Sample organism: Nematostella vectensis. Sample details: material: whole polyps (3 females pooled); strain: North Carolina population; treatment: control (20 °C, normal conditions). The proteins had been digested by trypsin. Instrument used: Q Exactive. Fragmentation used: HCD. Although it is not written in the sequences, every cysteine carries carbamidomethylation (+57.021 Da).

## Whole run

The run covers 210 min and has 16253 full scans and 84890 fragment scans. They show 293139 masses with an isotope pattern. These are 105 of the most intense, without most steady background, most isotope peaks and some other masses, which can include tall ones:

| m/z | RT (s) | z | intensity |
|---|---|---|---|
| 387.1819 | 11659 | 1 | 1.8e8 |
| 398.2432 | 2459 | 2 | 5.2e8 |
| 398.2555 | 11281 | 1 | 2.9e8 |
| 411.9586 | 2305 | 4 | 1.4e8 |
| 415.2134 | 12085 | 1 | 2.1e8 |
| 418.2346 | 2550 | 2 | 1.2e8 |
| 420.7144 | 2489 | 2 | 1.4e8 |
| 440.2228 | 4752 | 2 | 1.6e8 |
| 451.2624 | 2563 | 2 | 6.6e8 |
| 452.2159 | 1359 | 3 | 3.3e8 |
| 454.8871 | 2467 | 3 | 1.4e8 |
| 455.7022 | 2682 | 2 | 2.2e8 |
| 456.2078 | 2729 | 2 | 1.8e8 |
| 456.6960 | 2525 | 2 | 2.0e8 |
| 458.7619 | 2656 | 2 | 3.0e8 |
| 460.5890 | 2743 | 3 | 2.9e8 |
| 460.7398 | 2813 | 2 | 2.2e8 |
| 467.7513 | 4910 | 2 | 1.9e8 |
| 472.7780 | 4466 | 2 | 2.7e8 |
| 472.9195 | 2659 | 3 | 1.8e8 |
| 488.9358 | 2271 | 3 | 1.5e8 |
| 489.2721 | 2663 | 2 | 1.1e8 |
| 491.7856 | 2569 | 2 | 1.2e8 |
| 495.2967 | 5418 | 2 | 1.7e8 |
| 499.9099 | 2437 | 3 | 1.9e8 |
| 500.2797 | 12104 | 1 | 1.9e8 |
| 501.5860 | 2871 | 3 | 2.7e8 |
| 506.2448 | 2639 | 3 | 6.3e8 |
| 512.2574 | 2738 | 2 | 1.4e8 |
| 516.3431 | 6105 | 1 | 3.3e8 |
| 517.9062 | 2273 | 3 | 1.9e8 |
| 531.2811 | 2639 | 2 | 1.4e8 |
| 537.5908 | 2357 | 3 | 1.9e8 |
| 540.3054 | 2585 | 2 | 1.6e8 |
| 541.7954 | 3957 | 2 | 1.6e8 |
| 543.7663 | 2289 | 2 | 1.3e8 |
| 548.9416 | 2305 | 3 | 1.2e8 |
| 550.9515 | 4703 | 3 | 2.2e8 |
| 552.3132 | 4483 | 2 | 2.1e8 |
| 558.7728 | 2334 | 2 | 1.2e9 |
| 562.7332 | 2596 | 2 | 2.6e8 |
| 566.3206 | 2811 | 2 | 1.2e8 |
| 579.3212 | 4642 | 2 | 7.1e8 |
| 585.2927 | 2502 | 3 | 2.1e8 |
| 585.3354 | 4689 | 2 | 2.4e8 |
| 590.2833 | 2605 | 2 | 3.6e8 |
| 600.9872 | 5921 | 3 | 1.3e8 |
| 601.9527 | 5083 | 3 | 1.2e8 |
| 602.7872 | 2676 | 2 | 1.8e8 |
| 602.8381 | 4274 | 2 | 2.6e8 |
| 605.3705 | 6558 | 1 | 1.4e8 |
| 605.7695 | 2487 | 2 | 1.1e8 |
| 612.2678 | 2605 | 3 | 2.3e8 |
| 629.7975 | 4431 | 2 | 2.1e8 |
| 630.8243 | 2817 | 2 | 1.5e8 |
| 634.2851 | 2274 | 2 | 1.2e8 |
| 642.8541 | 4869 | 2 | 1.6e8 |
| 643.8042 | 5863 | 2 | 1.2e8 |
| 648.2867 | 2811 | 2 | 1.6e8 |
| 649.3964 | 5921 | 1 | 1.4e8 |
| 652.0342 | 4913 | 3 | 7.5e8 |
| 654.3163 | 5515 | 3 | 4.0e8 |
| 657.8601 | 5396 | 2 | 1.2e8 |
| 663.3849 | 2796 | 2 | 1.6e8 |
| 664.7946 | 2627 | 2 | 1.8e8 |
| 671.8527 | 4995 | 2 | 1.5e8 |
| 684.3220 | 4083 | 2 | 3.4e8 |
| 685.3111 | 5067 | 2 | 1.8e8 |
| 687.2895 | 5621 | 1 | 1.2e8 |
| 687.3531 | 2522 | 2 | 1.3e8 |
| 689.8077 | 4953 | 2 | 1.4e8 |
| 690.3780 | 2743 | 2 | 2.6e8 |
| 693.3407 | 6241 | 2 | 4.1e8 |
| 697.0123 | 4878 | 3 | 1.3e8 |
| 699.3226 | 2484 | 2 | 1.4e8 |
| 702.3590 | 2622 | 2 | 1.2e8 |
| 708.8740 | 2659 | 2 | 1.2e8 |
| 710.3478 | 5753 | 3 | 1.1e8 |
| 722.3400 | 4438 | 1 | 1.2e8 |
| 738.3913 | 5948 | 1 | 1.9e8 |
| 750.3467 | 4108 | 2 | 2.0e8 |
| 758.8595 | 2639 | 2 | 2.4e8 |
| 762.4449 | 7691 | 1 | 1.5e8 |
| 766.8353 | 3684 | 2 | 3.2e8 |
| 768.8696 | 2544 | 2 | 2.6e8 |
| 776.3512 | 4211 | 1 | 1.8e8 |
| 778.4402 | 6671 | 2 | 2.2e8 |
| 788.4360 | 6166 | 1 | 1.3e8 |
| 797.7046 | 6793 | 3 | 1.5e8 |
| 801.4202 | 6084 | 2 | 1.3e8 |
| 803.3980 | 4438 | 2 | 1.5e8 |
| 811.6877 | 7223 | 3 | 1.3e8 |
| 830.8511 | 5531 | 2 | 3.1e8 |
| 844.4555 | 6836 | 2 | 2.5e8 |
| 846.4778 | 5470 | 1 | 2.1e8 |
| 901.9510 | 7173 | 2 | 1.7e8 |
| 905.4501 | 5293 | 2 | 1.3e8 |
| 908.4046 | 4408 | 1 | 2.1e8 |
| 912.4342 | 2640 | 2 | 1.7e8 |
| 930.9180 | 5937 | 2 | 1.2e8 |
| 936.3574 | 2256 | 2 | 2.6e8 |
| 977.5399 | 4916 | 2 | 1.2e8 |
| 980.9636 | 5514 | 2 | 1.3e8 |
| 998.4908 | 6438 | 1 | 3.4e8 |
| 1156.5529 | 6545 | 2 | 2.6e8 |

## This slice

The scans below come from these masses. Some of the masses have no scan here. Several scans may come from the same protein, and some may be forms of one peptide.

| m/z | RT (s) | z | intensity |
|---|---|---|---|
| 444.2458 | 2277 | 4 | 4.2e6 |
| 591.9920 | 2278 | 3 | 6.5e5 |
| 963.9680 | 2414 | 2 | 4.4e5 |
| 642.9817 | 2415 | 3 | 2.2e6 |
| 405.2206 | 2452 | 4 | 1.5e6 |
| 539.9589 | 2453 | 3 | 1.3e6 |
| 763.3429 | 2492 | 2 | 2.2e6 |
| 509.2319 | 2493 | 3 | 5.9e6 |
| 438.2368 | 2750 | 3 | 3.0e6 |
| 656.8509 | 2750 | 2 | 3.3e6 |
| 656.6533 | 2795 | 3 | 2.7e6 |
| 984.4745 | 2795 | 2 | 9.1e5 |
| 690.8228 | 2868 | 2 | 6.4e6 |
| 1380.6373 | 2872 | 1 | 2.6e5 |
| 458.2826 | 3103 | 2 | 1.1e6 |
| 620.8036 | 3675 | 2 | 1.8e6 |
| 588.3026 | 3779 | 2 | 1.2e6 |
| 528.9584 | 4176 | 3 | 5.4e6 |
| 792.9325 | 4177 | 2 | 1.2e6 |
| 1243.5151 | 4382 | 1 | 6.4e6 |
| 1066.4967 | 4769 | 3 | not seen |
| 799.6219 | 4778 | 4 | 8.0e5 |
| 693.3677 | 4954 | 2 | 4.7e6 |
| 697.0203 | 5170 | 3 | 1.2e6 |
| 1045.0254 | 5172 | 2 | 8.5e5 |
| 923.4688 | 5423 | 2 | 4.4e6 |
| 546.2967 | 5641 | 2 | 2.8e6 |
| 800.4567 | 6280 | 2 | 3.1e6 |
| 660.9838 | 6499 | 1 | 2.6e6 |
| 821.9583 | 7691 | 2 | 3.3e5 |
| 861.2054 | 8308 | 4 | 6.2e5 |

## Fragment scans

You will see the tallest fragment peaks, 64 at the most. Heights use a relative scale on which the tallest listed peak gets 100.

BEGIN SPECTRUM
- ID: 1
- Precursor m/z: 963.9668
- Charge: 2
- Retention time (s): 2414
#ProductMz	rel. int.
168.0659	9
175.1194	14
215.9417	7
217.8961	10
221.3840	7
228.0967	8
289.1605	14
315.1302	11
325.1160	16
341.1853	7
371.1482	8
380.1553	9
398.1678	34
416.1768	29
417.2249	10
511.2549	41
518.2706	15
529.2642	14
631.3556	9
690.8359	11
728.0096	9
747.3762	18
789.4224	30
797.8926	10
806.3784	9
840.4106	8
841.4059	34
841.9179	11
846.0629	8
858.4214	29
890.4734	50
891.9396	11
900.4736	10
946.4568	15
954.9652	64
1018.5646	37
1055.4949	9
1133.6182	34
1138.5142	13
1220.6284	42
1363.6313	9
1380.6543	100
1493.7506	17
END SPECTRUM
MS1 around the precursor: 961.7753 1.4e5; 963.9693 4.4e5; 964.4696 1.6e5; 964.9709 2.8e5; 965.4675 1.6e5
Identified fragments: 175.1194 = y1; 228.0967 = b3-18; 289.1605 = y2; 315.1302 = b4-18; 416.1768 = b5-18; 417.2249 = y3; 518.2706 = y4; 529.2642 = b6-18; 631.3556 = y5; 690.8359 = y12^2; 747.3762 = y13^2; 789.4224 = y7; 797.8926 = y14^2; 841.4059 = y15^2; 890.4734 = y8; 891.9396 = y16^2; 954.9652 = prec-18^2; 1018.5646 = y9; 1138.5142 = b11; 1220.6284 = y11; 1363.6313 = y12-17; 1380.6543 = y12; 1493.7506 = y13
Peptide matches:
- GSTSTICSDKTGTLTQNR [0.99]
Source protein: Sodium/potassium-transporting ATPase subunit alpha (NEMVEDRAFT_v1g186331, A7S6M1)

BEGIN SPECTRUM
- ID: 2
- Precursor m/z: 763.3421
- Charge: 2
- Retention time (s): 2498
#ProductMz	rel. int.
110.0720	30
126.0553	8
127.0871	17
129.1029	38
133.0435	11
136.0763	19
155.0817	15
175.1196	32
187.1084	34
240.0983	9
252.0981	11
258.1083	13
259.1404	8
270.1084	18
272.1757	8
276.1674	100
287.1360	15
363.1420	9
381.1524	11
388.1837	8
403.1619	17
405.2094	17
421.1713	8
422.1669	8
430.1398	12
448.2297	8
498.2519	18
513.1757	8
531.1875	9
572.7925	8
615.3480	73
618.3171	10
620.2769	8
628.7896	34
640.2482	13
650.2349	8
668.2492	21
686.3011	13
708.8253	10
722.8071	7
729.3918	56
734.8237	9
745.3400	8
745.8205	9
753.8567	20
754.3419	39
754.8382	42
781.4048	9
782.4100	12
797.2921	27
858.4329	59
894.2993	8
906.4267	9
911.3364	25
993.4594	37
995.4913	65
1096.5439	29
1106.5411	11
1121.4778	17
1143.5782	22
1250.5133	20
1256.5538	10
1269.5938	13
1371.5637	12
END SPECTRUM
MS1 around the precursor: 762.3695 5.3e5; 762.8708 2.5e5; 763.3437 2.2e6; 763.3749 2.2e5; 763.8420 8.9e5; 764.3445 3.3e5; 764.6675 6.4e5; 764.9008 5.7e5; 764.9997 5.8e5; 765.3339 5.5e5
Identified fragments: 110.0720 = imm(H); 127.0871 = a2; 133.0435 = imm(C(cam)); 155.0817 = b2; 175.1196 = y1; 252.0981 = b3-18; 259.1404 = y2-17; 270.1084 = b3; 276.1674 = y2; 363.1420 = internal HEN-18; 381.1524 = internal HEN; 388.1837 = y3-17; 405.2094 = y3; 430.1398 = b4; 498.2519 = y8^2; 513.1757 = b5-18; 531.1875 = b5; 615.3480 = y5; 620.2769 = y10-17^2; 628.7896 = y10^2; 640.2482 = a6; 650.2349 = b6-18; 668.2492 = b6; 686.3011 = y11^2; 729.3918 = y6; 734.8237 = y12^2; 754.3419 = prec-18^2; 754.8382 = prec-18^2 isotope; 797.2921 = b7; 858.4329 = y7; 894.2993 = b8-17; 911.3364 = b8; 995.4913 = y8; 1096.5439 = y9; 1121.4778 = b10; 1250.5133 = b11
Peptide matches:
- GPDCTHENPLETR [0.99]
Source protein: Sodium/potassium-transporting ATPase subunit alpha (NEMVEDRAFT_v1g186331, A7S6M1)

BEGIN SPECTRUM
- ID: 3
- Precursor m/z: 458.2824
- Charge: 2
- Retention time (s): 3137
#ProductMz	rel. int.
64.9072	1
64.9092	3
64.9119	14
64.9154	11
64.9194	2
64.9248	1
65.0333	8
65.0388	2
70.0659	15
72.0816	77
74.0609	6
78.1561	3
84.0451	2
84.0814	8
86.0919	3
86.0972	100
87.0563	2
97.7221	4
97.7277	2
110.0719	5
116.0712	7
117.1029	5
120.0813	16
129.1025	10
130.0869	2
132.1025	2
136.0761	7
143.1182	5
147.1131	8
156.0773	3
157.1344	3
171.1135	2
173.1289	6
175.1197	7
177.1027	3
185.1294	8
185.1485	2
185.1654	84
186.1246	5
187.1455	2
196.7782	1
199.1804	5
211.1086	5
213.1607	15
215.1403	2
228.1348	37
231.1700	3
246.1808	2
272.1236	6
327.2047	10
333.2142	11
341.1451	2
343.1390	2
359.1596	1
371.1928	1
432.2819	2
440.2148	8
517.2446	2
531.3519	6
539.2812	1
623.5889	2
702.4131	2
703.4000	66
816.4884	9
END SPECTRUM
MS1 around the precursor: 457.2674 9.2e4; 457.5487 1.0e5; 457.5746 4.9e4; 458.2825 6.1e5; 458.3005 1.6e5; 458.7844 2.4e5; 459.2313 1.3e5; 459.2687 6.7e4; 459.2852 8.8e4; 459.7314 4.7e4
Identified fragments: 72.0816 = imm(V); 84.0814 = imm(K-17); 86.0972 = imm(L/I); 129.1025 = y1-18; 130.0869 = y1-17; 143.1182 = internal IG-28; 147.1131 = y1; 171.1135 = internal IG; 185.1654 = a2; 213.1607 = b2; 246.1808 = y2; 272.1236 = internal GDV; 333.2142 = y3; 371.1928 = internal GDVV; 432.2819 = y4; 531.3519 = y5; 703.4000 = y7; 816.4884 = y8
Peptide matches:
- VIGDVVSVK [0.99]
Source protein: Sodium/potassium-transporting ATPase subunit alpha (NEMVEDRAFT_v1g186331, A7S6M1)

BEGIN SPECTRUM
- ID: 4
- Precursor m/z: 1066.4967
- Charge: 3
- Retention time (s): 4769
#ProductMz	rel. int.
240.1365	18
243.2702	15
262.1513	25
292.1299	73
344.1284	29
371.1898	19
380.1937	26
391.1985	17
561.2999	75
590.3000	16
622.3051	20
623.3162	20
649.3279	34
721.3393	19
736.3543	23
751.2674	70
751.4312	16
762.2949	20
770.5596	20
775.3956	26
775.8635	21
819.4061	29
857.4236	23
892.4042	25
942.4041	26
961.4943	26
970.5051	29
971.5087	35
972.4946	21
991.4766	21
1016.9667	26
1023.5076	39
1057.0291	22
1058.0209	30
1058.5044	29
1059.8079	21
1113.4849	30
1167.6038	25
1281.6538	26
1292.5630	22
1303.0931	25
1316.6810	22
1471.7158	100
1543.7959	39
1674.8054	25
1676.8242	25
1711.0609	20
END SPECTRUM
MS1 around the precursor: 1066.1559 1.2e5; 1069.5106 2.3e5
Identified fragments: 292.1299 = b2; 380.1937 = internal IHE; 391.1985 = b3; 561.2999 = y4; 775.3956 = y6; 857.4236 = b7; 970.5051 = b8; 971.5087 = b8 isotope; 1059.8079 = prec-17^3; 1292.5630 = y11
Peptide matches:
- YQVSIHEIPDEPEHDIEEGSDVDEREK as its M+3 isotope [0.90]
Source protein: Sodium/potassium-transporting ATPase subunit alpha (NEMVEDRAFT_v1g186331, A7S6M1)

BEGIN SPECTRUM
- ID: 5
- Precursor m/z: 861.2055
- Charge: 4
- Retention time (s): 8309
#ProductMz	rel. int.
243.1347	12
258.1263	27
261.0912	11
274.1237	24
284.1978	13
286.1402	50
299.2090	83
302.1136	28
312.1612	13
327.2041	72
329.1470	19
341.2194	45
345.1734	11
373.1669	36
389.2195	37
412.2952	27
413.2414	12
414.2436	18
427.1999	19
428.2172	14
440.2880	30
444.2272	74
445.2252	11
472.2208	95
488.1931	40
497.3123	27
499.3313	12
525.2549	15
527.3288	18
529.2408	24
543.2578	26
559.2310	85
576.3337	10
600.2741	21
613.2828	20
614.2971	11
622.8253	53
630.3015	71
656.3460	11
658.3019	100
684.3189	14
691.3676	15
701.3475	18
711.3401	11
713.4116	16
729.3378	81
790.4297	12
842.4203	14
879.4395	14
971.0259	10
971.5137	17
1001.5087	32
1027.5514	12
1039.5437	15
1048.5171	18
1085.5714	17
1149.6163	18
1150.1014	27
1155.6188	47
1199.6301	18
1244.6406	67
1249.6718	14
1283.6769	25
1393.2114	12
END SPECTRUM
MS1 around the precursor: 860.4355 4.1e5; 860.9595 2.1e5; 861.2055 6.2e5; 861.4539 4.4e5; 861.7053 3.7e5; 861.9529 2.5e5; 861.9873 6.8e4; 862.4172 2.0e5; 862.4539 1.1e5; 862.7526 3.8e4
Identified fragments: 299.2090 = a4; 327.2041 = b4; 412.2952 = a5; 440.2880 = b5; 527.3288 = b6; 576.3337 = y5; 614.2971 = y11-17^2; 622.8253 = y11^2; 691.3676 = y6; 790.4297 = y7; 971.0259 = y17^2; 1027.5514 = y18^2; 1048.5171 = y9; 1149.6163 = y20^2; 1244.6406 = y11; 1249.6718 = y22^2; 1393.2114 = y25^2
Peptide matches:
- GVGIISEGTETVEDIAERLNIPVEEVDETKAK as its M+1 isotope [0.65]
- GVGIISEGTETVEDIAERLN[+0.9840]IPVEEVDETKAK [0.25]
Either deamidation, or the instrument picked a heavier isotope.
Source protein: Sodium/potassium-transporting ATPase subunit alpha (NEMVEDRAFT_v1g186331, A7S6M1)

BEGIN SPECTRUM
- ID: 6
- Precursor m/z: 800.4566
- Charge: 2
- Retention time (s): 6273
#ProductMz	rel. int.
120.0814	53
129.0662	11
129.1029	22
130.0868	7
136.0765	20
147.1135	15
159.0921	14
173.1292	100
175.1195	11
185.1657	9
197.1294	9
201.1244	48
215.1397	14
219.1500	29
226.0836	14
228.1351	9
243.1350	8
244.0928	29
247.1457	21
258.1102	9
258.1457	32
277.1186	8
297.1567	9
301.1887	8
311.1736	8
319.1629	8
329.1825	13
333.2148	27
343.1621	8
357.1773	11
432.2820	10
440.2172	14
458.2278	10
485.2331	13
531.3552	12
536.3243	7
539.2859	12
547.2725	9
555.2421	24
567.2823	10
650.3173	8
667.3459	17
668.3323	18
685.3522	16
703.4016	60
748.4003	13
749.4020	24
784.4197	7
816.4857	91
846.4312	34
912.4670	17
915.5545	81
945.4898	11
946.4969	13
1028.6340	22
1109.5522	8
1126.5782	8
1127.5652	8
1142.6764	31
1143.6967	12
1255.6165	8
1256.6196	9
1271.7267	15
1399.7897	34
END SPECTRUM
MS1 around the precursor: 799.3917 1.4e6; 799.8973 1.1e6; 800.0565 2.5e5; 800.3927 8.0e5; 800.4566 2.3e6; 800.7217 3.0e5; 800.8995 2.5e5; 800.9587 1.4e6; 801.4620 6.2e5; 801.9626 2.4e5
Compared with scan 3, this peptide measures about 684.35 Da heavier. Shared peaks include that scan's y1, y3, y4, y5, y7 and y8.
Identified fragments: 129.0662 = internal GA; 129.1029 = y1-18; 130.0868 = y1-17; 147.1135 = y1; 173.1292 = a2; 201.1244 = b2; 226.0836 = internal EN-18; 228.1351 = internal NL; 244.0928 = internal EN; 258.1102 = internal GAE; 258.1457 = b3; 301.1887 = a4; 311.1736 = b4-18; 329.1825 = b4; 333.2148 = y3; 357.1773 = internal ENL; 432.2820 = y4; 440.2172 = b5-18; 458.2278 = b5; 531.3552 = y5; 555.2421 = b6-17; 667.3459 = b7-18; 668.3323 = b7-17; 685.3522 = b7; 703.4016 = y7; 784.4197 = b8; 816.4857 = y8; 915.5545 = y9; 1028.6340 = y10; 1142.6764 = y11; 1271.7267 = y12; 1399.7897 = y14
Peptide matches:
- TVGAENLVIGDVVSVK [0.99]
Source protein: Sodium/potassium-transporting ATPase subunit alpha (NEMVEDRAFT_v1g186331, A7S6M1)

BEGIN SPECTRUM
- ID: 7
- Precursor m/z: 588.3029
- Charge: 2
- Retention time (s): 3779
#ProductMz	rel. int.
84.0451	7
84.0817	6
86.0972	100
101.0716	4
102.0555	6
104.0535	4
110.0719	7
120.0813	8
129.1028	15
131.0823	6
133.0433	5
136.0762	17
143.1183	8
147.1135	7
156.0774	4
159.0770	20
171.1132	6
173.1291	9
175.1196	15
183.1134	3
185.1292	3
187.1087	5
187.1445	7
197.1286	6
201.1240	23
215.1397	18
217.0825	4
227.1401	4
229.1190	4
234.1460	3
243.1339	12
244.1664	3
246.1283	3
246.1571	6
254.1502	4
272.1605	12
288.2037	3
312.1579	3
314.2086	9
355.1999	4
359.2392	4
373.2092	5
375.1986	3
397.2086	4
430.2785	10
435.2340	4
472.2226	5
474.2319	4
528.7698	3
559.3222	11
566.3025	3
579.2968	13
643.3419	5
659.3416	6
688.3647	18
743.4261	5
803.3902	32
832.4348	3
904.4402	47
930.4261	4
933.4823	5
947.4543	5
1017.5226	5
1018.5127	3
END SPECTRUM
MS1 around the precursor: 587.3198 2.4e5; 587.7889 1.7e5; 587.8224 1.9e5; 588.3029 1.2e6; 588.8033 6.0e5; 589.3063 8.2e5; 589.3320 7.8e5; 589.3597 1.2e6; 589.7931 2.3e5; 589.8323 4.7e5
Identified fragments: 84.0451 = imm(E-18); 86.0972 = imm(L/I); 102.0555 = imm(E); 131.0823 = a2; 143.1183 = internal GL-28; 159.0770 = b2; 171.1132 = internal GL; 175.1196 = y1; 185.1292 = internal AI; 187.1445 = internal LT-28; 197.1286 = internal LT-18; 215.1397 = internal LT; 217.0825 = internal TD; 244.1664 = a3; 254.1502 = b3-18; 272.1605 = b3; 288.2037 = y2; 355.1999 = b4-18; 359.2392 = y3; 373.2092 = b4; 430.2785 = y4; 528.7698 = y10-18^2; 559.3222 = y5; 579.2968 = prec-18^2; 688.3647 = y6; 803.3902 = y7; 904.4402 = y8; 1017.5226 = y9
Peptide matches:
- TGLTDEEAAIR [0.99]
Source protein: Sodium/potassium-transporting ATPase subunit alpha (NEMVEDRAFT_v1g186331, A7S6M1)

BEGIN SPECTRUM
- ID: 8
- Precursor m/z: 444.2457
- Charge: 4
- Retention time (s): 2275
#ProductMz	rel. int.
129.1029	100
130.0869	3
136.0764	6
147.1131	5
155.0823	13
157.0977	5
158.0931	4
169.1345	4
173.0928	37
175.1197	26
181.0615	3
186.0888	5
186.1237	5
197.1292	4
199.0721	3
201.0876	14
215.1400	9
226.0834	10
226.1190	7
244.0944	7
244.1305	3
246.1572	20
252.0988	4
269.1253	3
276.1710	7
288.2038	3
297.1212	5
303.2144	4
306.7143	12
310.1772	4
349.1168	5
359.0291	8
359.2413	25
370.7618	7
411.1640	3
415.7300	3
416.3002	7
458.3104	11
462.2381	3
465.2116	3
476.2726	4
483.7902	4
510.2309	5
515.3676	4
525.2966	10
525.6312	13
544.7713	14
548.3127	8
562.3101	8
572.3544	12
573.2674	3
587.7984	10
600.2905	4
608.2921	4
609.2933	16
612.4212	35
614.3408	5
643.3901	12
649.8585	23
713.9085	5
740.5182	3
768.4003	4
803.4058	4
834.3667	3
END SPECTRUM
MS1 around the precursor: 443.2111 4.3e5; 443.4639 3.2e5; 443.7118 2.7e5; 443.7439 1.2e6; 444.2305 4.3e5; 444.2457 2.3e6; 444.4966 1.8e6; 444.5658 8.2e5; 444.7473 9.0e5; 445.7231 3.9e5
Identified fragments: 158.0931 = y1-17; 173.0928 = a2; 175.1197 = y1; 201.0876 = b2; 303.2144 = y2; 306.7143 = y5^2; 370.7618 = y6^2; 416.3002 = y3; 462.2381 = internal FKAD; 476.2726 = y12^3; 483.7902 = y8-18^2; 515.3676 = y4; 525.2966 = y13^3; 525.6312 = y13^3 isotope; 548.3127 = y9-17^2; 612.4212 = y5; 614.3408 = y10^2; 649.8585 = y11^2; 713.9085 = y12^2; 740.5182 = y6
Peptide matches:
- AEFKADQEDKPVLKR [0.99]
Source protein: Sodium/potassium-transporting ATPase subunit alpha (NEMVEDRAFT_v1g186331, A7S6M1)

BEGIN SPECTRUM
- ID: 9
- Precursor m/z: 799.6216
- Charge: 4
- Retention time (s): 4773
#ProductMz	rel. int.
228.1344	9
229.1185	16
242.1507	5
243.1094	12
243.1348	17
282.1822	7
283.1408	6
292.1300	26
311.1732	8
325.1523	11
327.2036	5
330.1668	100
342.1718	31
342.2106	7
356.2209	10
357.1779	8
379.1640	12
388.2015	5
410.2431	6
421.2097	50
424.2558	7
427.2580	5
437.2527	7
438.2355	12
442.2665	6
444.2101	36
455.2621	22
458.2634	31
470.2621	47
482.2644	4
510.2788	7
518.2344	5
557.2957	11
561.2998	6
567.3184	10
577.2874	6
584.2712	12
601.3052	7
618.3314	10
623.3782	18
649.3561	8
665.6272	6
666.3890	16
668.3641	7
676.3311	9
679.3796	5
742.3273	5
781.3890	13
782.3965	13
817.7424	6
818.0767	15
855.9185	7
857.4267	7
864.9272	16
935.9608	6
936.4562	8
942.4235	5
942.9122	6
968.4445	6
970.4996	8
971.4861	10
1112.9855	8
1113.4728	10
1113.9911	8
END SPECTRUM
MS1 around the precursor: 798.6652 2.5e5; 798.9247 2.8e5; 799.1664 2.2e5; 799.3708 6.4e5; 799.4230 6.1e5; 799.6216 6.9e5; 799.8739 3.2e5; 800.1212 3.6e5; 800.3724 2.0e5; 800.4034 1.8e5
Identified fragments: 292.1300 = b2; 388.2015 = y6^2; 561.2998 = y4; 676.3311 = y5; 742.3273 = y19^3; 857.4267 = b7; 942.4235 = y16^2; 968.4445 = y25^3; 970.4996 = b8; 1112.9855 = y19^2
Peptide matches:
- YQVSIHEIPDEPEHDIEEGSDVDEREK as its M+1 isotope [0.90]
Source protein: Sodium/potassium-transporting ATPase subunit alpha (NEMVEDRAFT_v1g186331, A7S6M1)

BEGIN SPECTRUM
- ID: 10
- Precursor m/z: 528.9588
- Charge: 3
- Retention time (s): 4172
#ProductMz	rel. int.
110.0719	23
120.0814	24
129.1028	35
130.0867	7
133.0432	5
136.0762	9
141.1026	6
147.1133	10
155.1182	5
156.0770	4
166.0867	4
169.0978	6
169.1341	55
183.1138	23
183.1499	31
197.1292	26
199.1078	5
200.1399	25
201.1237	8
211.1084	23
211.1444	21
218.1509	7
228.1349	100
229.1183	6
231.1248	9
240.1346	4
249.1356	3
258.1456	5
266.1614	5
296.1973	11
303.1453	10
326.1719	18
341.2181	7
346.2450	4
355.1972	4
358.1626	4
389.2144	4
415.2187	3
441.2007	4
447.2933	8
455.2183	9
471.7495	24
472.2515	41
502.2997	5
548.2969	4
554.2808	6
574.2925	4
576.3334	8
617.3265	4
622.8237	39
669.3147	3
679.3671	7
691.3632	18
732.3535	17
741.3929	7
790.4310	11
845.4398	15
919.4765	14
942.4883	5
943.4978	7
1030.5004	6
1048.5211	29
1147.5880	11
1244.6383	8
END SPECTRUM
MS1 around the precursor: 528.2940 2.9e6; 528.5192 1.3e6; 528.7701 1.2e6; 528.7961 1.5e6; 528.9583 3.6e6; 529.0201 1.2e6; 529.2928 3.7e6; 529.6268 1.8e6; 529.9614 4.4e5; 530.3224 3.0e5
Identified fragments: 129.1028 = y1-18; 130.0867 = y1-17; 147.1133 = y1; 169.1341 = internal PV-28; 197.1292 = internal PV; 200.1399 = a2; 201.1237 = y2-17; 211.1084 = b2-17; 218.1509 = y2; 228.1349 = b2; 229.1183 = internal VE; 326.1719 = internal PVE; 341.2181 = b3; 346.2450 = y3; 358.1626 = internal VEE; 447.2933 = y4; 455.2183 = internal PVEE; 574.2925 = y10^2; 576.3334 = y5; 622.8237 = y11^2; 669.3147 = internal PVEEVD; 679.3671 = y12^2; 691.3632 = y6; 790.4310 = y7; 919.4765 = y8; 1030.5004 = y9-18; 1048.5211 = y9; 1147.5880 = y10; 1244.6383 = y11
Peptide matches:
- LNIPVEEVDETKAK [0.99]
Source protein: Sodium/potassium-transporting ATPase subunit alpha (NEMVEDRAFT_v1g186331, A7S6M1)
Another precursor seems to contribute: LPLDDLNQK [z=2] - 211.1444 = b2; 389.2144 = y3; 502.2997 = y4; 554.2808 = b5; 617.3265 = y5; 732.3535 = y6; 845.4398 = y7; 942.4883 = y8

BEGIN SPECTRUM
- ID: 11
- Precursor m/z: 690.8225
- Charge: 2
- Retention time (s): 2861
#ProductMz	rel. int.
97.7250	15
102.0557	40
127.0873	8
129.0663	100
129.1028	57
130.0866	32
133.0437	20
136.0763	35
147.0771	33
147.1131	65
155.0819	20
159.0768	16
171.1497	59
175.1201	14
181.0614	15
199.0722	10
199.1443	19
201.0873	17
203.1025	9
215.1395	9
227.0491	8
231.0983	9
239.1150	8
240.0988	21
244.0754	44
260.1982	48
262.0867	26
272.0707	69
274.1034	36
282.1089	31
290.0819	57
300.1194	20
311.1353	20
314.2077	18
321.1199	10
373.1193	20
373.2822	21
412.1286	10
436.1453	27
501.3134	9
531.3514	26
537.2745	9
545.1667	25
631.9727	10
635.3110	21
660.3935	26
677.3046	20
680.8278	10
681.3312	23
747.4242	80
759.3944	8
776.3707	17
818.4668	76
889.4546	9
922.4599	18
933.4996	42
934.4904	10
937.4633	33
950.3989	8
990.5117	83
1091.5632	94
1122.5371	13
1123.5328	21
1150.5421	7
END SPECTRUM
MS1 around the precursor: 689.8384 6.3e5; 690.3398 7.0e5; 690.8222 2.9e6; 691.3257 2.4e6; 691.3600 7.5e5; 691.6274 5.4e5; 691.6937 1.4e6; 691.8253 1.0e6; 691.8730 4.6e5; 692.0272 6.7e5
Identified fragments: 102.0557 = a1; 129.1028 = y1-18; 130.0866 = y1-17; 133.0437 = imm(C(cam)); 147.1131 = y1; 159.0768 = internal TG; 260.1982 = y2; 262.0867 = a2; 272.0707 = b2-18; 274.1034 = internal TGD; 290.0819 = b2; 373.1193 = b3-18; 373.2822 = y3; 531.3514 = y5; 537.2745 = y11-18^2; 545.1667 = b5-18; 660.3935 = y6; 747.4242 = y7; 818.4668 = y8; 933.4996 = y9; 990.5117 = y10; 1091.5632 = y11
Peptide matches:
- ECTGDASESALLK [0.99]
Source protein: Sodium/potassium-transporting ATPase subunit alpha (NEMVEDRAFT_v1g186331, A7S6M1)

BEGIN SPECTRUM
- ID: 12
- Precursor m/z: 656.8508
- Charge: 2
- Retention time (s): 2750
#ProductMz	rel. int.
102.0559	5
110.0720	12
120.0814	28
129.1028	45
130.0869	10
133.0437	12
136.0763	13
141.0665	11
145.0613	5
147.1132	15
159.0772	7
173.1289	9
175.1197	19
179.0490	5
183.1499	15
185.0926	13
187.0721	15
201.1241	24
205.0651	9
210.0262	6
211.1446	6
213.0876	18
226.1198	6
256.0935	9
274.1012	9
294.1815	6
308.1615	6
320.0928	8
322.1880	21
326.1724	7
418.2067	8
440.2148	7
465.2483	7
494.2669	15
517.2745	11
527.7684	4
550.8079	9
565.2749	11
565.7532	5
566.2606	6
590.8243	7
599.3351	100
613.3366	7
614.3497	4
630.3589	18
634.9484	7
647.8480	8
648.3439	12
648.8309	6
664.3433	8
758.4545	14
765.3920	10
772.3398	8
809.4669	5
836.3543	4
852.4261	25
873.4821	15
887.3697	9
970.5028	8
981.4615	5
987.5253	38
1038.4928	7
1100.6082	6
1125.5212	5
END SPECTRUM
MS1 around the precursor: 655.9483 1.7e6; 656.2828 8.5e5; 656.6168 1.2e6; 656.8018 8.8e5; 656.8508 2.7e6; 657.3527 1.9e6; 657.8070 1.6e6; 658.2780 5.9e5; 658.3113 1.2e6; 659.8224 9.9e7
Identified fragments: 102.0559 = imm(E); 175.1197 = y1; 183.1499 = internal PI-28; 185.0926 = a2; 211.1446 = internal PI; 213.0876 = b2; 308.1615 = b3-18; 326.1724 = b3; 418.2067 = y3; 440.2148 = b4; 494.2669 = y8^2; 517.2745 = y4; 550.8079 = y9^2; 590.8243 = y10-17^2; 599.3351 = y10^2; 613.3366 = y5-17; 630.3589 = y5; 647.8480 = prec-18^2; 648.3439 = prec-18^2 isotope; 758.4545 = y6; 873.4821 = y7; 970.5028 = y8-17; 987.5253 = y8; 1100.6082 = y9
Peptide matches:
- DPINDKLVNER [0.99]
Source protein: Sodium/potassium-transporting ATPase subunit alpha (NEMVEDRAFT_v1g186331, A7S6M1)
Another precursor seems to contribute: ADSGESTVQDFR [z=2] - 187.0721 = b2; 322.1880 = y2; 565.2749 = y4; 664.3433 = y5; 765.3920 = y6; 852.4261 = y7; 981.4615 = y8; 1038.4928 = y9; 1125.5212 = y10

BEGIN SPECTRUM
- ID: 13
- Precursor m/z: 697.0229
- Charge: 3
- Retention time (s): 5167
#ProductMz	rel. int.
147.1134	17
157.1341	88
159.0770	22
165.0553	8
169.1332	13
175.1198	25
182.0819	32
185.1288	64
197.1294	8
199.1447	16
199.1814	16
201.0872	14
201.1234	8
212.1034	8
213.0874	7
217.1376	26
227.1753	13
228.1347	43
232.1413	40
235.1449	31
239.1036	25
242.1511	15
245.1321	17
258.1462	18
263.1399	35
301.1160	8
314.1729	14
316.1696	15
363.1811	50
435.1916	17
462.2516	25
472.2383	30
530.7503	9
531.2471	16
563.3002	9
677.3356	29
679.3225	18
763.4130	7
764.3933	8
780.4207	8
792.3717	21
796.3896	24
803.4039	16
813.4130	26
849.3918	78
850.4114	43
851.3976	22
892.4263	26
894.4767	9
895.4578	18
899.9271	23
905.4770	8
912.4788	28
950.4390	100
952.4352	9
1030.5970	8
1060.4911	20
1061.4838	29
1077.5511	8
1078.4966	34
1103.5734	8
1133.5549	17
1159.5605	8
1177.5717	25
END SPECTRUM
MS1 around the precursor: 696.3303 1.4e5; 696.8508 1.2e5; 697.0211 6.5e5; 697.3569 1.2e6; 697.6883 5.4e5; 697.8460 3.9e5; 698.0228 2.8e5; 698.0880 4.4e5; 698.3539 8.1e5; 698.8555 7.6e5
Identified fragments: 157.1341 = a2; 159.0770 = internal TG; 175.1198 = y1; 185.1288 = b2; 199.1447 = internal VV; 201.1234 = internal TV; 228.1347 = internal VQ; 232.1413 = y2; 258.1462 = internal TGV; 301.1160 = internal EGN; 314.1729 = b3; 363.1811 = y3; 462.2516 = y4; 530.7503 = y10-18^2; 531.2471 = y10-17^2; 563.3002 = y5; 677.3356 = y6; 792.3717 = y7; 796.3896 = b9-17; 813.4130 = b9; 849.3918 = y8; 894.4767 = b10-18; 895.4578 = b10-17; 912.4788 = b10; 950.4390 = y9; 1060.4911 = y10-18; 1061.4838 = y10-17; 1078.4966 = y10; 1159.5605 = y11-18; 1177.5717 = y11
Peptide matches:
- ALEGNATGVVVQTGDNTVMGR [0.99]
Source protein: Sodium/potassium-transporting ATPase subunit alpha (NEMVEDRAFT_v1g186331, A7S6M1)

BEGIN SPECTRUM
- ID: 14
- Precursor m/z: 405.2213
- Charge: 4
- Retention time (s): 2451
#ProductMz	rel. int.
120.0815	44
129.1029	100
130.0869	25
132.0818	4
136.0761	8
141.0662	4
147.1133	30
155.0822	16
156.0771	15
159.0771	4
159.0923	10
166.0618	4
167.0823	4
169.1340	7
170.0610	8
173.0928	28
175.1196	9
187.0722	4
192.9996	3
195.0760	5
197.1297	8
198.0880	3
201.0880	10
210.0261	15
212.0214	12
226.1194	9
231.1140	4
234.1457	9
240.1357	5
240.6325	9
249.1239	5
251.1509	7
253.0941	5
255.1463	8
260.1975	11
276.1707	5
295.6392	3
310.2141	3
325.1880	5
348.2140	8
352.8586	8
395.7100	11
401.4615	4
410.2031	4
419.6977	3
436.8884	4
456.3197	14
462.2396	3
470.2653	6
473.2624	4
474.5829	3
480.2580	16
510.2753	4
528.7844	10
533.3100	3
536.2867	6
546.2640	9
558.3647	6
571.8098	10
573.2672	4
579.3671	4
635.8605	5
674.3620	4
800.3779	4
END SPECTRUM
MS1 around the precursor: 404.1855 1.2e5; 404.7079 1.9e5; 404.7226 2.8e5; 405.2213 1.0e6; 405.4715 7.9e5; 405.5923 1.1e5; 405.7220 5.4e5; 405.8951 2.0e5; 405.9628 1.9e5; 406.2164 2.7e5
Compared with scan 8, the neutral mass is about 156.10 Da lighter. The peaks in common include that scan's b2. Moved by the same mass, divided by the ion's charge: that scan's y2 to 147.1133 (y1 here), y3 to 260.1975 (y2 here), y5 to 456.3197 (y4 here), y10^2 to 536.2867 (y9^2 here), y11^2 to 571.8098 (y10^2 here).
Identified fragments: 120.0815 = imm(F); 129.1029 = y1-18; 130.0869 = y1-17; 147.1133 = y1; 173.0928 = a2; 201.0880 = b2; 260.1975 = y2; 310.2141 = internal PVL; 456.3197 = y4; 462.2396 = internal FKAD; 470.2653 = y8-17^2; 473.2624 = y12^3; 536.2867 = y9^2; 571.8098 = y10^2; 635.8605 = y11^2
Peptide matches:
- AEFKADQEDKPVLK [0.99]
Source protein: Sodium/potassium-transporting ATPase subunit alpha (NEMVEDRAFT_v1g186331, A7S6M1)

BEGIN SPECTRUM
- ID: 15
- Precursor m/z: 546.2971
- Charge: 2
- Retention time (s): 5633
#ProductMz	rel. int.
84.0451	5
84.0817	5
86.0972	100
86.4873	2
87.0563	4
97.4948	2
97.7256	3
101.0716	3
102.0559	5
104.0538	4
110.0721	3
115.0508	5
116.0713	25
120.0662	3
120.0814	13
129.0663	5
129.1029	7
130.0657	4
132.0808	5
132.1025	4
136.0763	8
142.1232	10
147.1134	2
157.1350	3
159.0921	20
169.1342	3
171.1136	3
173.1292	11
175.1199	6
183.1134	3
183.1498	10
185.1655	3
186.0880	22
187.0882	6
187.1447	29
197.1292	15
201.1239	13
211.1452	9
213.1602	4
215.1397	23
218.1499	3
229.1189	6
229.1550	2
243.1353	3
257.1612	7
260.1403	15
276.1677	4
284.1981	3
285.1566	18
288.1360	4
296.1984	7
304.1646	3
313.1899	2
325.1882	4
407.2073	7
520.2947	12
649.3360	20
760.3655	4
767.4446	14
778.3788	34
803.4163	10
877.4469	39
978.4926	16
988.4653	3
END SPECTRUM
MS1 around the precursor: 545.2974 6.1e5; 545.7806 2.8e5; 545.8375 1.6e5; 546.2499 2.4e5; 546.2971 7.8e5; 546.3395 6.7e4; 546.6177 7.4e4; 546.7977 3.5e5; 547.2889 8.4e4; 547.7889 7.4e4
Identified fragments: 84.0451 = imm(E-18); 86.0972 = imm(L/I); 102.0559 = imm(E); 104.0538 = imm(M); 173.1292 = internal TV-28; 175.1199 = y1; 183.1134 = internal TV-18; 187.1447 = a2; 197.1292 = b2-18; 201.1239 = internal TV; 215.1397 = b2; 229.1189 = internal VE; 243.1353 = internal EL; 276.1677 = y2; 296.1984 = b3-18; 407.2073 = y3; 520.2947 = y4; 649.3360 = y5; 760.3655 = y6-18; 778.3788 = y6; 877.4469 = y7; 978.4926 = y8
Peptide matches:
- ITVEELMTR [0.99]
Source protein: Sodium/potassium-transporting ATPase subunit alpha (NEMVEDRAFT_v1g186331, A7S6M1)

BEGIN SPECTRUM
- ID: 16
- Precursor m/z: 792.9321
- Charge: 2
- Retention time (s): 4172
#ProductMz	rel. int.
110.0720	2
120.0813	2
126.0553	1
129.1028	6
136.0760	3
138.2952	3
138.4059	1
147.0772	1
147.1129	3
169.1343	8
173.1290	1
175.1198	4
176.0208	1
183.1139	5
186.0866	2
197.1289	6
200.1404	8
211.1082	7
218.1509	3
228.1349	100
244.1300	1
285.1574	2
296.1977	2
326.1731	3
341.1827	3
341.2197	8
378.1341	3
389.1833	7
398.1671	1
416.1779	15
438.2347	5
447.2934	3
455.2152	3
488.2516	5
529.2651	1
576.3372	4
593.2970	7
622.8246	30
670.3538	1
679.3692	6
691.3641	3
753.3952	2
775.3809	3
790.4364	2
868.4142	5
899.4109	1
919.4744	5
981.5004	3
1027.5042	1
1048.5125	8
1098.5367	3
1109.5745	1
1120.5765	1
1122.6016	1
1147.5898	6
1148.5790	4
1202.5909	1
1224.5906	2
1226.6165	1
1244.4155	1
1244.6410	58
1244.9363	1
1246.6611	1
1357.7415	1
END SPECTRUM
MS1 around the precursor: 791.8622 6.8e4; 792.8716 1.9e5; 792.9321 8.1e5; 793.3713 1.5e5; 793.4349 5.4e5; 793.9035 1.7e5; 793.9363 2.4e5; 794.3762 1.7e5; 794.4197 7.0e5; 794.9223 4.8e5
The same neutral mass as scan 10, in a different charge state and at about the same time. Recurring here: scan 10's y6, y7, y8, y9, y10, y11, y11^2 and y12^2.
Identified fragments: 129.1028 = y1-18; 147.1129 = y1; 169.1343 = internal PV-28; 197.1289 = internal PV; 200.1404 = a2; 211.1082 = b2-17; 218.1509 = y2; 228.1349 = b2; 326.1731 = internal PVE; 341.2197 = b3; 447.2934 = y4; 455.2152 = internal PVEE; 576.3372 = y5; 622.8246 = y11^2; 670.3538 = y12-18^2; 679.3692 = y12^2; 691.3641 = y6; 790.4364 = y7; 919.4744 = y8; 1048.5125 = y9; 1147.5898 = y10; 1244.6410 = y11
Peptide matches:
- LNIPVEEVDETKAK [0.99]
Source protein: Sodium/potassium-transporting ATPase subunit alpha (NEMVEDRAFT_v1g186331, A7S6M1)

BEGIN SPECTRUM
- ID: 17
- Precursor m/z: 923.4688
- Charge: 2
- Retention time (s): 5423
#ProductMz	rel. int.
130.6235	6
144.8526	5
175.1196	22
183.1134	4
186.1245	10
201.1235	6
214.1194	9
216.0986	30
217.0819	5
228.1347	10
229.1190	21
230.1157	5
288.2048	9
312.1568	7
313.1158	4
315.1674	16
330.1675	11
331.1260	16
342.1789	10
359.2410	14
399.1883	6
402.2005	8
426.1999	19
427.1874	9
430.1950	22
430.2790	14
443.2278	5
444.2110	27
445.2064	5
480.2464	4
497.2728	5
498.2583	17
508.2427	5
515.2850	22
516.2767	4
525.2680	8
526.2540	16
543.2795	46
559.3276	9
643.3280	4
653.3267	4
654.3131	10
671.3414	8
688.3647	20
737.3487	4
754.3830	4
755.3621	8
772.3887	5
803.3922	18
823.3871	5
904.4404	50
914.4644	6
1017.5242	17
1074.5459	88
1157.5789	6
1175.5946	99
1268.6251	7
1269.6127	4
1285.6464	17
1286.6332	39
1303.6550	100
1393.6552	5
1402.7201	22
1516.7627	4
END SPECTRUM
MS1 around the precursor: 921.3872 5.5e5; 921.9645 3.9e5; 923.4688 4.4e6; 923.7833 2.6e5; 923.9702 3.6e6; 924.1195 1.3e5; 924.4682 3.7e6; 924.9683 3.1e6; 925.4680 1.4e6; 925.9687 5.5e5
Compared with scan 7, the neutral mass is about 670.33 Da heavier. The peaks in common include scan 7's y2, y3, y4, y5, y6, y7, y8 and y9.
Identified fragments: 175.1196 = y1; 186.1245 = internal NV-28; 201.1235 = a2; 214.1194 = internal NV; 216.0986 = internal TN; 217.0819 = internal DT; 228.1347 = internal VQ; 229.1190 = b2; 230.1157 = internal QT; 288.2048 = y2; 312.1568 = b3-18; 313.1158 = internal DTN-18; 315.1674 = internal TNV; 330.1675 = b3; 331.1260 = internal DTN; 342.1789 = internal NVQ; 359.2410 = y3; 426.1999 = b4-18; 427.1874 = b4-17; 430.1950 = internal DTNV; 430.2790 = y4; 443.2278 = internal TNVQ; 444.2110 = b4; 515.2850 = a5; 525.2680 = b5-18; 526.2540 = b5-17; 543.2795 = b5; 559.3276 = y5; 643.3280 = y12-18^2; 653.3267 = b6-18; 654.3131 = b6-17; 671.3414 = b6; 688.3647 = y6; 754.3830 = b7-18; 755.3621 = b7-17; 772.3887 = b7; 803.3922 = y7; 904.4404 = y8; 914.4644 = prec-18^2; 1017.5242 = y9; 1074.5459 = y10; 1157.5789 = y11-18; 1175.5946 = y11; 1285.6464 = y12-18; 1286.6332 = y12-17; 1303.6550 = y12; 1402.7201 = y13; 1516.7627 = y14
Peptide matches:
- LDTNVQTGLTDEEAAIR [0.99]
Source protein: Sodium/potassium-transporting ATPase subunit alpha (NEMVEDRAFT_v1g186331, A7S6M1)

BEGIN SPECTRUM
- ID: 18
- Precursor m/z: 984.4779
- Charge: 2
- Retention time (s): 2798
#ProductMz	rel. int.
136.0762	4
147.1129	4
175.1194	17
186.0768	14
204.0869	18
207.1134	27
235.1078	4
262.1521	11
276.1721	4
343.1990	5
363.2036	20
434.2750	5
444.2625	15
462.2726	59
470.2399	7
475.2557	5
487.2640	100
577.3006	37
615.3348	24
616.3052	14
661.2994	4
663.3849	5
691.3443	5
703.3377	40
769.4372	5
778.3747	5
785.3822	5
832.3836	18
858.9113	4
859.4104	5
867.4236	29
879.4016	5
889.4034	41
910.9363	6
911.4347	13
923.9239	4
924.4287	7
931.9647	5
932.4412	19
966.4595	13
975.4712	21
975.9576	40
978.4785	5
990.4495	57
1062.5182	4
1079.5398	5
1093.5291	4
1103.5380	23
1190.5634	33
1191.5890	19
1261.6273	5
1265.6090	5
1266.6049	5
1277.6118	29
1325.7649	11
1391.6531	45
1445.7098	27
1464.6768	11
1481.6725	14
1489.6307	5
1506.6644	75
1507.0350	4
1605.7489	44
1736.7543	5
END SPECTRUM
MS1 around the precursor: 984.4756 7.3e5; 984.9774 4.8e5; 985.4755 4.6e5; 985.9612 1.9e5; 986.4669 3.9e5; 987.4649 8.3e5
Identified fragments: 175.1194 = y1; 207.1134 = a2; 235.1078 = b2; 262.1521 = y2; 276.1721 = internal FK; 343.1990 = internal KVD; 363.2036 = b3; 434.2750 = a4; 444.2625 = b4-18; 462.2726 = b4; 470.2399 = y4-17; 487.2640 = y4; 577.3006 = b5; 616.3052 = y5; 691.3443 = b6; 703.3377 = y6; 778.3747 = b7; 832.3836 = y7; 858.9113 = y16-17^2; 859.4104 = y16-17^2 isotope; 867.4236 = y16^2; 889.4034 = y8; 932.4412 = y17-17^2; 975.4712 = prec-18^2; 975.9576 = prec-17^2; 990.4495 = y9; 1062.5182 = b10-17; 1079.5398 = b10; 1103.5380 = y10; 1190.5634 = y11; 1265.6090 = b12; 1266.6049 = b12 isotope; 1277.6118 = y12; 1391.6531 = y13; 1481.6725 = b14; 1489.6307 = y14-17; 1506.6644 = y14; 1605.7489 = y15
Peptide matches:
- SFKVDNSSLTGESEPQSR [0.99]
Source protein: Sodium/potassium-transporting ATPase subunit alpha (NEMVEDRAFT_v1g186331, A7S6M1)

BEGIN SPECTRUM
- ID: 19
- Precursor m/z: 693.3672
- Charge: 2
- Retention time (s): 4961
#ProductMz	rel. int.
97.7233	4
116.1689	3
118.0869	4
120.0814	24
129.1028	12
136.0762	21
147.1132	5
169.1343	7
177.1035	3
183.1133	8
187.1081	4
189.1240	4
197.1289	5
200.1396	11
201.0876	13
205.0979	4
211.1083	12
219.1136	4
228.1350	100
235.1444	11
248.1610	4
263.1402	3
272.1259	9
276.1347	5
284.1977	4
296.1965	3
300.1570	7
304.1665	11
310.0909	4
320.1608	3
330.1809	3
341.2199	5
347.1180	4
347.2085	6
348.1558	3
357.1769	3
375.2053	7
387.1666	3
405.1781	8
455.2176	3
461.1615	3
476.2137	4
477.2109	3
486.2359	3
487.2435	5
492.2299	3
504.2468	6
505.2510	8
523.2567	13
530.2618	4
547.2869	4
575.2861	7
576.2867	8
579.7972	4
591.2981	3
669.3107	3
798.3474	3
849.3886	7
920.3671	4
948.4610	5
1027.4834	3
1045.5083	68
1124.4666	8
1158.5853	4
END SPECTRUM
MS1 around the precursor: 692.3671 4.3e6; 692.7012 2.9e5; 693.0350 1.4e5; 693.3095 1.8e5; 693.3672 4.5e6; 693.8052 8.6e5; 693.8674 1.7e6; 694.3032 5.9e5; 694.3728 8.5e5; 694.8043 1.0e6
Relative to scan 16, the neutral mass is about 199.13 Da lighter. Recurring here: scan 16's b2, b3 and y1. Moved by the same mass: scan 16's y4 to 248.1610 (y2 here), y6 to 492.2299 (y4 here), y7 to 591.2981 (y5 here), y9 to 849.3886 (y7 here), y10 to 948.4610 (y8 here).
Identified fragments: 129.1028 = y1-18; 147.1132 = y1; 169.1343 = internal PV-28; 197.1289 = internal PV; 200.1396 = a2; 211.1083 = b2-17; 228.1350 = b2; 248.1610 = y2; 341.2199 = b3; 455.2176 = internal PVEE; 492.2299 = y4; 523.2567 = y9^2; 579.7972 = y10^2; 591.2981 = y5; 669.3107 = internal PVEEVD; 849.3886 = y7; 948.4610 = y8; 1027.4834 = y9-18; 1045.5083 = y9; 1158.5853 = y10
Peptide matches:
- LNIPVEEVDETK [0.99]
Source protein: Sodium/potassium-transporting ATPase subunit alpha (NEMVEDRAFT_v1g186331, A7S6M1)

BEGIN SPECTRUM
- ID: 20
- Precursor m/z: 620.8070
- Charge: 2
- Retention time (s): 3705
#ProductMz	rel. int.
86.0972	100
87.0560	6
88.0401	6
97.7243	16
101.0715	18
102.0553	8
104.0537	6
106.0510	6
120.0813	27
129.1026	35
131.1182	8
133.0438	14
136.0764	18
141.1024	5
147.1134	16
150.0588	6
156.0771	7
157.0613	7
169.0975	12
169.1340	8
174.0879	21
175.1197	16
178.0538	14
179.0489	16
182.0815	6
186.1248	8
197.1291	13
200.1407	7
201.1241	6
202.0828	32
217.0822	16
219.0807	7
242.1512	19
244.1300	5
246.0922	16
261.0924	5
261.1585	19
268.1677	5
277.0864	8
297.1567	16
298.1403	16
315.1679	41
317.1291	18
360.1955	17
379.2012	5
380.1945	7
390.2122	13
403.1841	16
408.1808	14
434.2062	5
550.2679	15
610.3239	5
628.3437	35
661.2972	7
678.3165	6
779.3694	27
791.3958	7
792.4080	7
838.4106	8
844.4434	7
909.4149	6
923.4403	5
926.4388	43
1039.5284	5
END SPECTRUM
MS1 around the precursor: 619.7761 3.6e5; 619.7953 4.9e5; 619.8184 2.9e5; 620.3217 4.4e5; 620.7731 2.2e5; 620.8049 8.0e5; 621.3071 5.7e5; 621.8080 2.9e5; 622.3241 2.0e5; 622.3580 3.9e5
Identified fragments: 86.0972 = imm(L/I); 87.0560 = a1; 101.0715 = imm(Q); 104.0537 = imm(M); 120.0813 = imm(F); 129.1026 = y1-18; 147.1134 = y1; 174.0879 = a2; 201.1241 = internal SL; 202.0828 = b2; 244.1300 = y2-17; 261.1585 = y2; 297.1567 = b3-18; 298.1403 = b3-17; 315.1679 = b3; 317.1291 = internal QGM; 434.2062 = internal FTQG; 550.2679 = y5; 661.2972 = y6-17; 779.3694 = y7; 909.4149 = y8-17; 926.4388 = y8; 1039.5284 = y9
Peptide matches:
- NSLFTQGMTNK [0.99]
Source protein: Sodium/potassium-transporting ATPase subunit alpha (NEMVEDRAFT_v1g186331, A7S6M1)

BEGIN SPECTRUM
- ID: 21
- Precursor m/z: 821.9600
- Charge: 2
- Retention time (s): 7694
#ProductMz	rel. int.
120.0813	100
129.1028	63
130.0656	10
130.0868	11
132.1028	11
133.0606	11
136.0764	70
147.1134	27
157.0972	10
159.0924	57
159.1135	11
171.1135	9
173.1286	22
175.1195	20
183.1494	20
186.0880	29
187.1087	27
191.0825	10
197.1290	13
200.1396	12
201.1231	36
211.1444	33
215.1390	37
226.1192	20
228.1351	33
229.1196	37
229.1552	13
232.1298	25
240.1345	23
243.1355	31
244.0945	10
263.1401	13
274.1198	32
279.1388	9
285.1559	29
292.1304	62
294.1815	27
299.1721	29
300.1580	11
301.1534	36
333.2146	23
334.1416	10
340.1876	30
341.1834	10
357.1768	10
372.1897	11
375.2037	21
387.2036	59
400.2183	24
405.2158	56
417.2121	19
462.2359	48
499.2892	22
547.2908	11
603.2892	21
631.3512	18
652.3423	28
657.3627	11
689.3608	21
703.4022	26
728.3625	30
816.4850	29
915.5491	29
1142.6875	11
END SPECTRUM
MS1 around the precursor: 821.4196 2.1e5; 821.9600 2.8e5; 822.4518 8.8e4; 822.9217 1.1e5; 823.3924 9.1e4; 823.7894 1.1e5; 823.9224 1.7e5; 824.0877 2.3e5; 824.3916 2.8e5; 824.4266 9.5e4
Relative to scan 6, the neutral mass is about 43.01 Da heavier. The peaks in common include that scan's y1, y3, y7, y8, y9 and y11. Shifted by that mass: scan 6's b3 to 301.1534, b4 to 372.1897, b7 to 728.3625.
Identified fragments: 129.1028 = y1-18; 130.0868 = y1-17; 147.1134 = y1; 226.1192 = b2-18; 229.1552 = y2-17; 301.1534 = b3; 333.2146 = y3; 372.1897 = b4; 703.4022 = y7; 728.3625 = b7; 816.4850 = y8; 915.5491 = y9; 1142.6875 = y11
Peptide matches:
- [+43.0058]-TVGAENLVIGDVVSVK [0.90]
Source protein: Sodium/potassium-transporting ATPase subunit alpha (NEMVEDRAFT_v1g186331, A7S6M1)

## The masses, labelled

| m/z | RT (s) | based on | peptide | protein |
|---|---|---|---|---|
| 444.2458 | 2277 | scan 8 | AEFKADQEDKPVLKR | Sodium/potassium-transporting ATPase subunit alpha (A7S6M1) |
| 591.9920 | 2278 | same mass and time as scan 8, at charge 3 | AEFKADQEDKPVLKR | Sodium/potassium-transporting ATPase subunit alpha (A7S6M1) |
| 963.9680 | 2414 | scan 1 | GSTSTICSDKTGTLTQNR | Sodium/potassium-transporting ATPase subunit alpha (A7S6M1) |
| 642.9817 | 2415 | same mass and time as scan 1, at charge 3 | GSTSTICSDKTGTLTQNR | Sodium/potassium-transporting ATPase subunit alpha (A7S6M1) |
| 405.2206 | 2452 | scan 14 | AEFKADQEDKPVLK | Sodium/potassium-transporting ATPase subunit alpha (A7S6M1) |
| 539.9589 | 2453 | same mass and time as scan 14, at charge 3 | AEFKADQEDKPVLK | Sodium/potassium-transporting ATPase subunit alpha (A7S6M1) |
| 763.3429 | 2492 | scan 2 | GPDCTHENPLETR | Sodium/potassium-transporting ATPase subunit alpha (A7S6M1) |
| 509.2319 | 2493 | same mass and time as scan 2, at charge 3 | GPDCTHENPLETR | Sodium/potassium-transporting ATPase subunit alpha (A7S6M1) |
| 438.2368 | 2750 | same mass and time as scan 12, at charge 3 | DPINDKLVNER | Sodium/potassium-transporting ATPase subunit alpha (A7S6M1) |
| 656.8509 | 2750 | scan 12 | DPINDKLVNER | Sodium/potassium-transporting ATPase subunit alpha (A7S6M1) |
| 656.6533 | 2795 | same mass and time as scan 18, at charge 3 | SFKVDNSSLTGESEPQSR | Sodium/potassium-transporting ATPase subunit alpha (A7S6M1) |
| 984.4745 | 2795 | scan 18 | SFKVDNSSLTGESEPQSR | Sodium/potassium-transporting ATPase subunit alpha (A7S6M1) |
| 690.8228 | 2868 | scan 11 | ECTGDASESALLK | Sodium/potassium-transporting ATPase subunit alpha (A7S6M1) |
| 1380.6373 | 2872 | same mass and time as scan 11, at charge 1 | ECTGDASESALLK | Sodium/potassium-transporting ATPase subunit alpha (A7S6M1) |
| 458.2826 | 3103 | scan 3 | VIGDVVSVK | Sodium/potassium-transporting ATPase subunit alpha (A7S6M1) |
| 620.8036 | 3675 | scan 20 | NSLFTQGMTNK | Sodium/potassium-transporting ATPase subunit alpha (A7S6M1) |
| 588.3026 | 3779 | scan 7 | TGLTDEEAAIR | Sodium/potassium-transporting ATPase subunit alpha (A7S6M1) |
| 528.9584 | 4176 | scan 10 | LNIPVEEVDETKAK | Sodium/potassium-transporting ATPase subunit alpha (A7S6M1) |
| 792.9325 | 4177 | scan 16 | LNIPVEEVDETKAK | Sodium/potassium-transporting ATPase subunit alpha (A7S6M1) |
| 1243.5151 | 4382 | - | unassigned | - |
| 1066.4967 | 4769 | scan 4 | YQVSIHEIPDEPEHDIEEGSDVDEREK as its M+3 isotope | Sodium/potassium-transporting ATPase subunit alpha (A7S6M1) |
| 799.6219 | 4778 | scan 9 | YQVSIHEIPDEPEHDIEEGSDVDEREK as its M+1 isotope | Sodium/potassium-transporting ATPase subunit alpha (A7S6M1) |
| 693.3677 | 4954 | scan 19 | LNIPVEEVDETK | Sodium/potassium-transporting ATPase subunit alpha (A7S6M1) |
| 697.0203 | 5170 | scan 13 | ALEGNATGVVVQTGDNTVMGR | Sodium/potassium-transporting ATPase subunit alpha (A7S6M1) |
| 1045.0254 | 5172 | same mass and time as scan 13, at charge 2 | ALEGNATGVVVQTGDNTVMGR | Sodium/potassium-transporting ATPase subunit alpha (A7S6M1) |
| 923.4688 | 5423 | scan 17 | LDTNVQTGLTDEEAAIR | Sodium/potassium-transporting ATPase subunit alpha (A7S6M1) |
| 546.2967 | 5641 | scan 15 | ITVEELMTR | Sodium/potassium-transporting ATPase subunit alpha (A7S6M1) |
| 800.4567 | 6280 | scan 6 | TVGAENLVIGDVVSVK | Sodium/potassium-transporting ATPase subunit alpha (A7S6M1) |
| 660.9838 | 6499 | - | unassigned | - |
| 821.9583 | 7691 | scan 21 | [+43.0058]-TVGAENLVIGDVVSVK | Sodium/potassium-transporting ATPase subunit alpha (A7S6M1) |
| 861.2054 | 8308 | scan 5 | GVGIISEGTETVEDIAERLNIPVEEVDETKAK as its M+1 isotope (uncertain) | Sodium/potassium-transporting ATPase subunit alpha (A7S6M1) |

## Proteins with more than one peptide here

- Scans 1, 2, 3, 4, 5, 6, 7, 8, 9, 10, 11, 12, 13, 14, 15, 16, 17, 18, 19, 20 and 21: 18 peptides of Sodium/potassium-transporting ATPase subunit alpha (NEMVEDRAFT_v1g186331, A7S6M1). These scans cover residues 74-99, 207-222, 238-268, 277-297, 396-413, 459-486, 516-542, 674-705, 882-892 and 986-996 of its 1067 residues.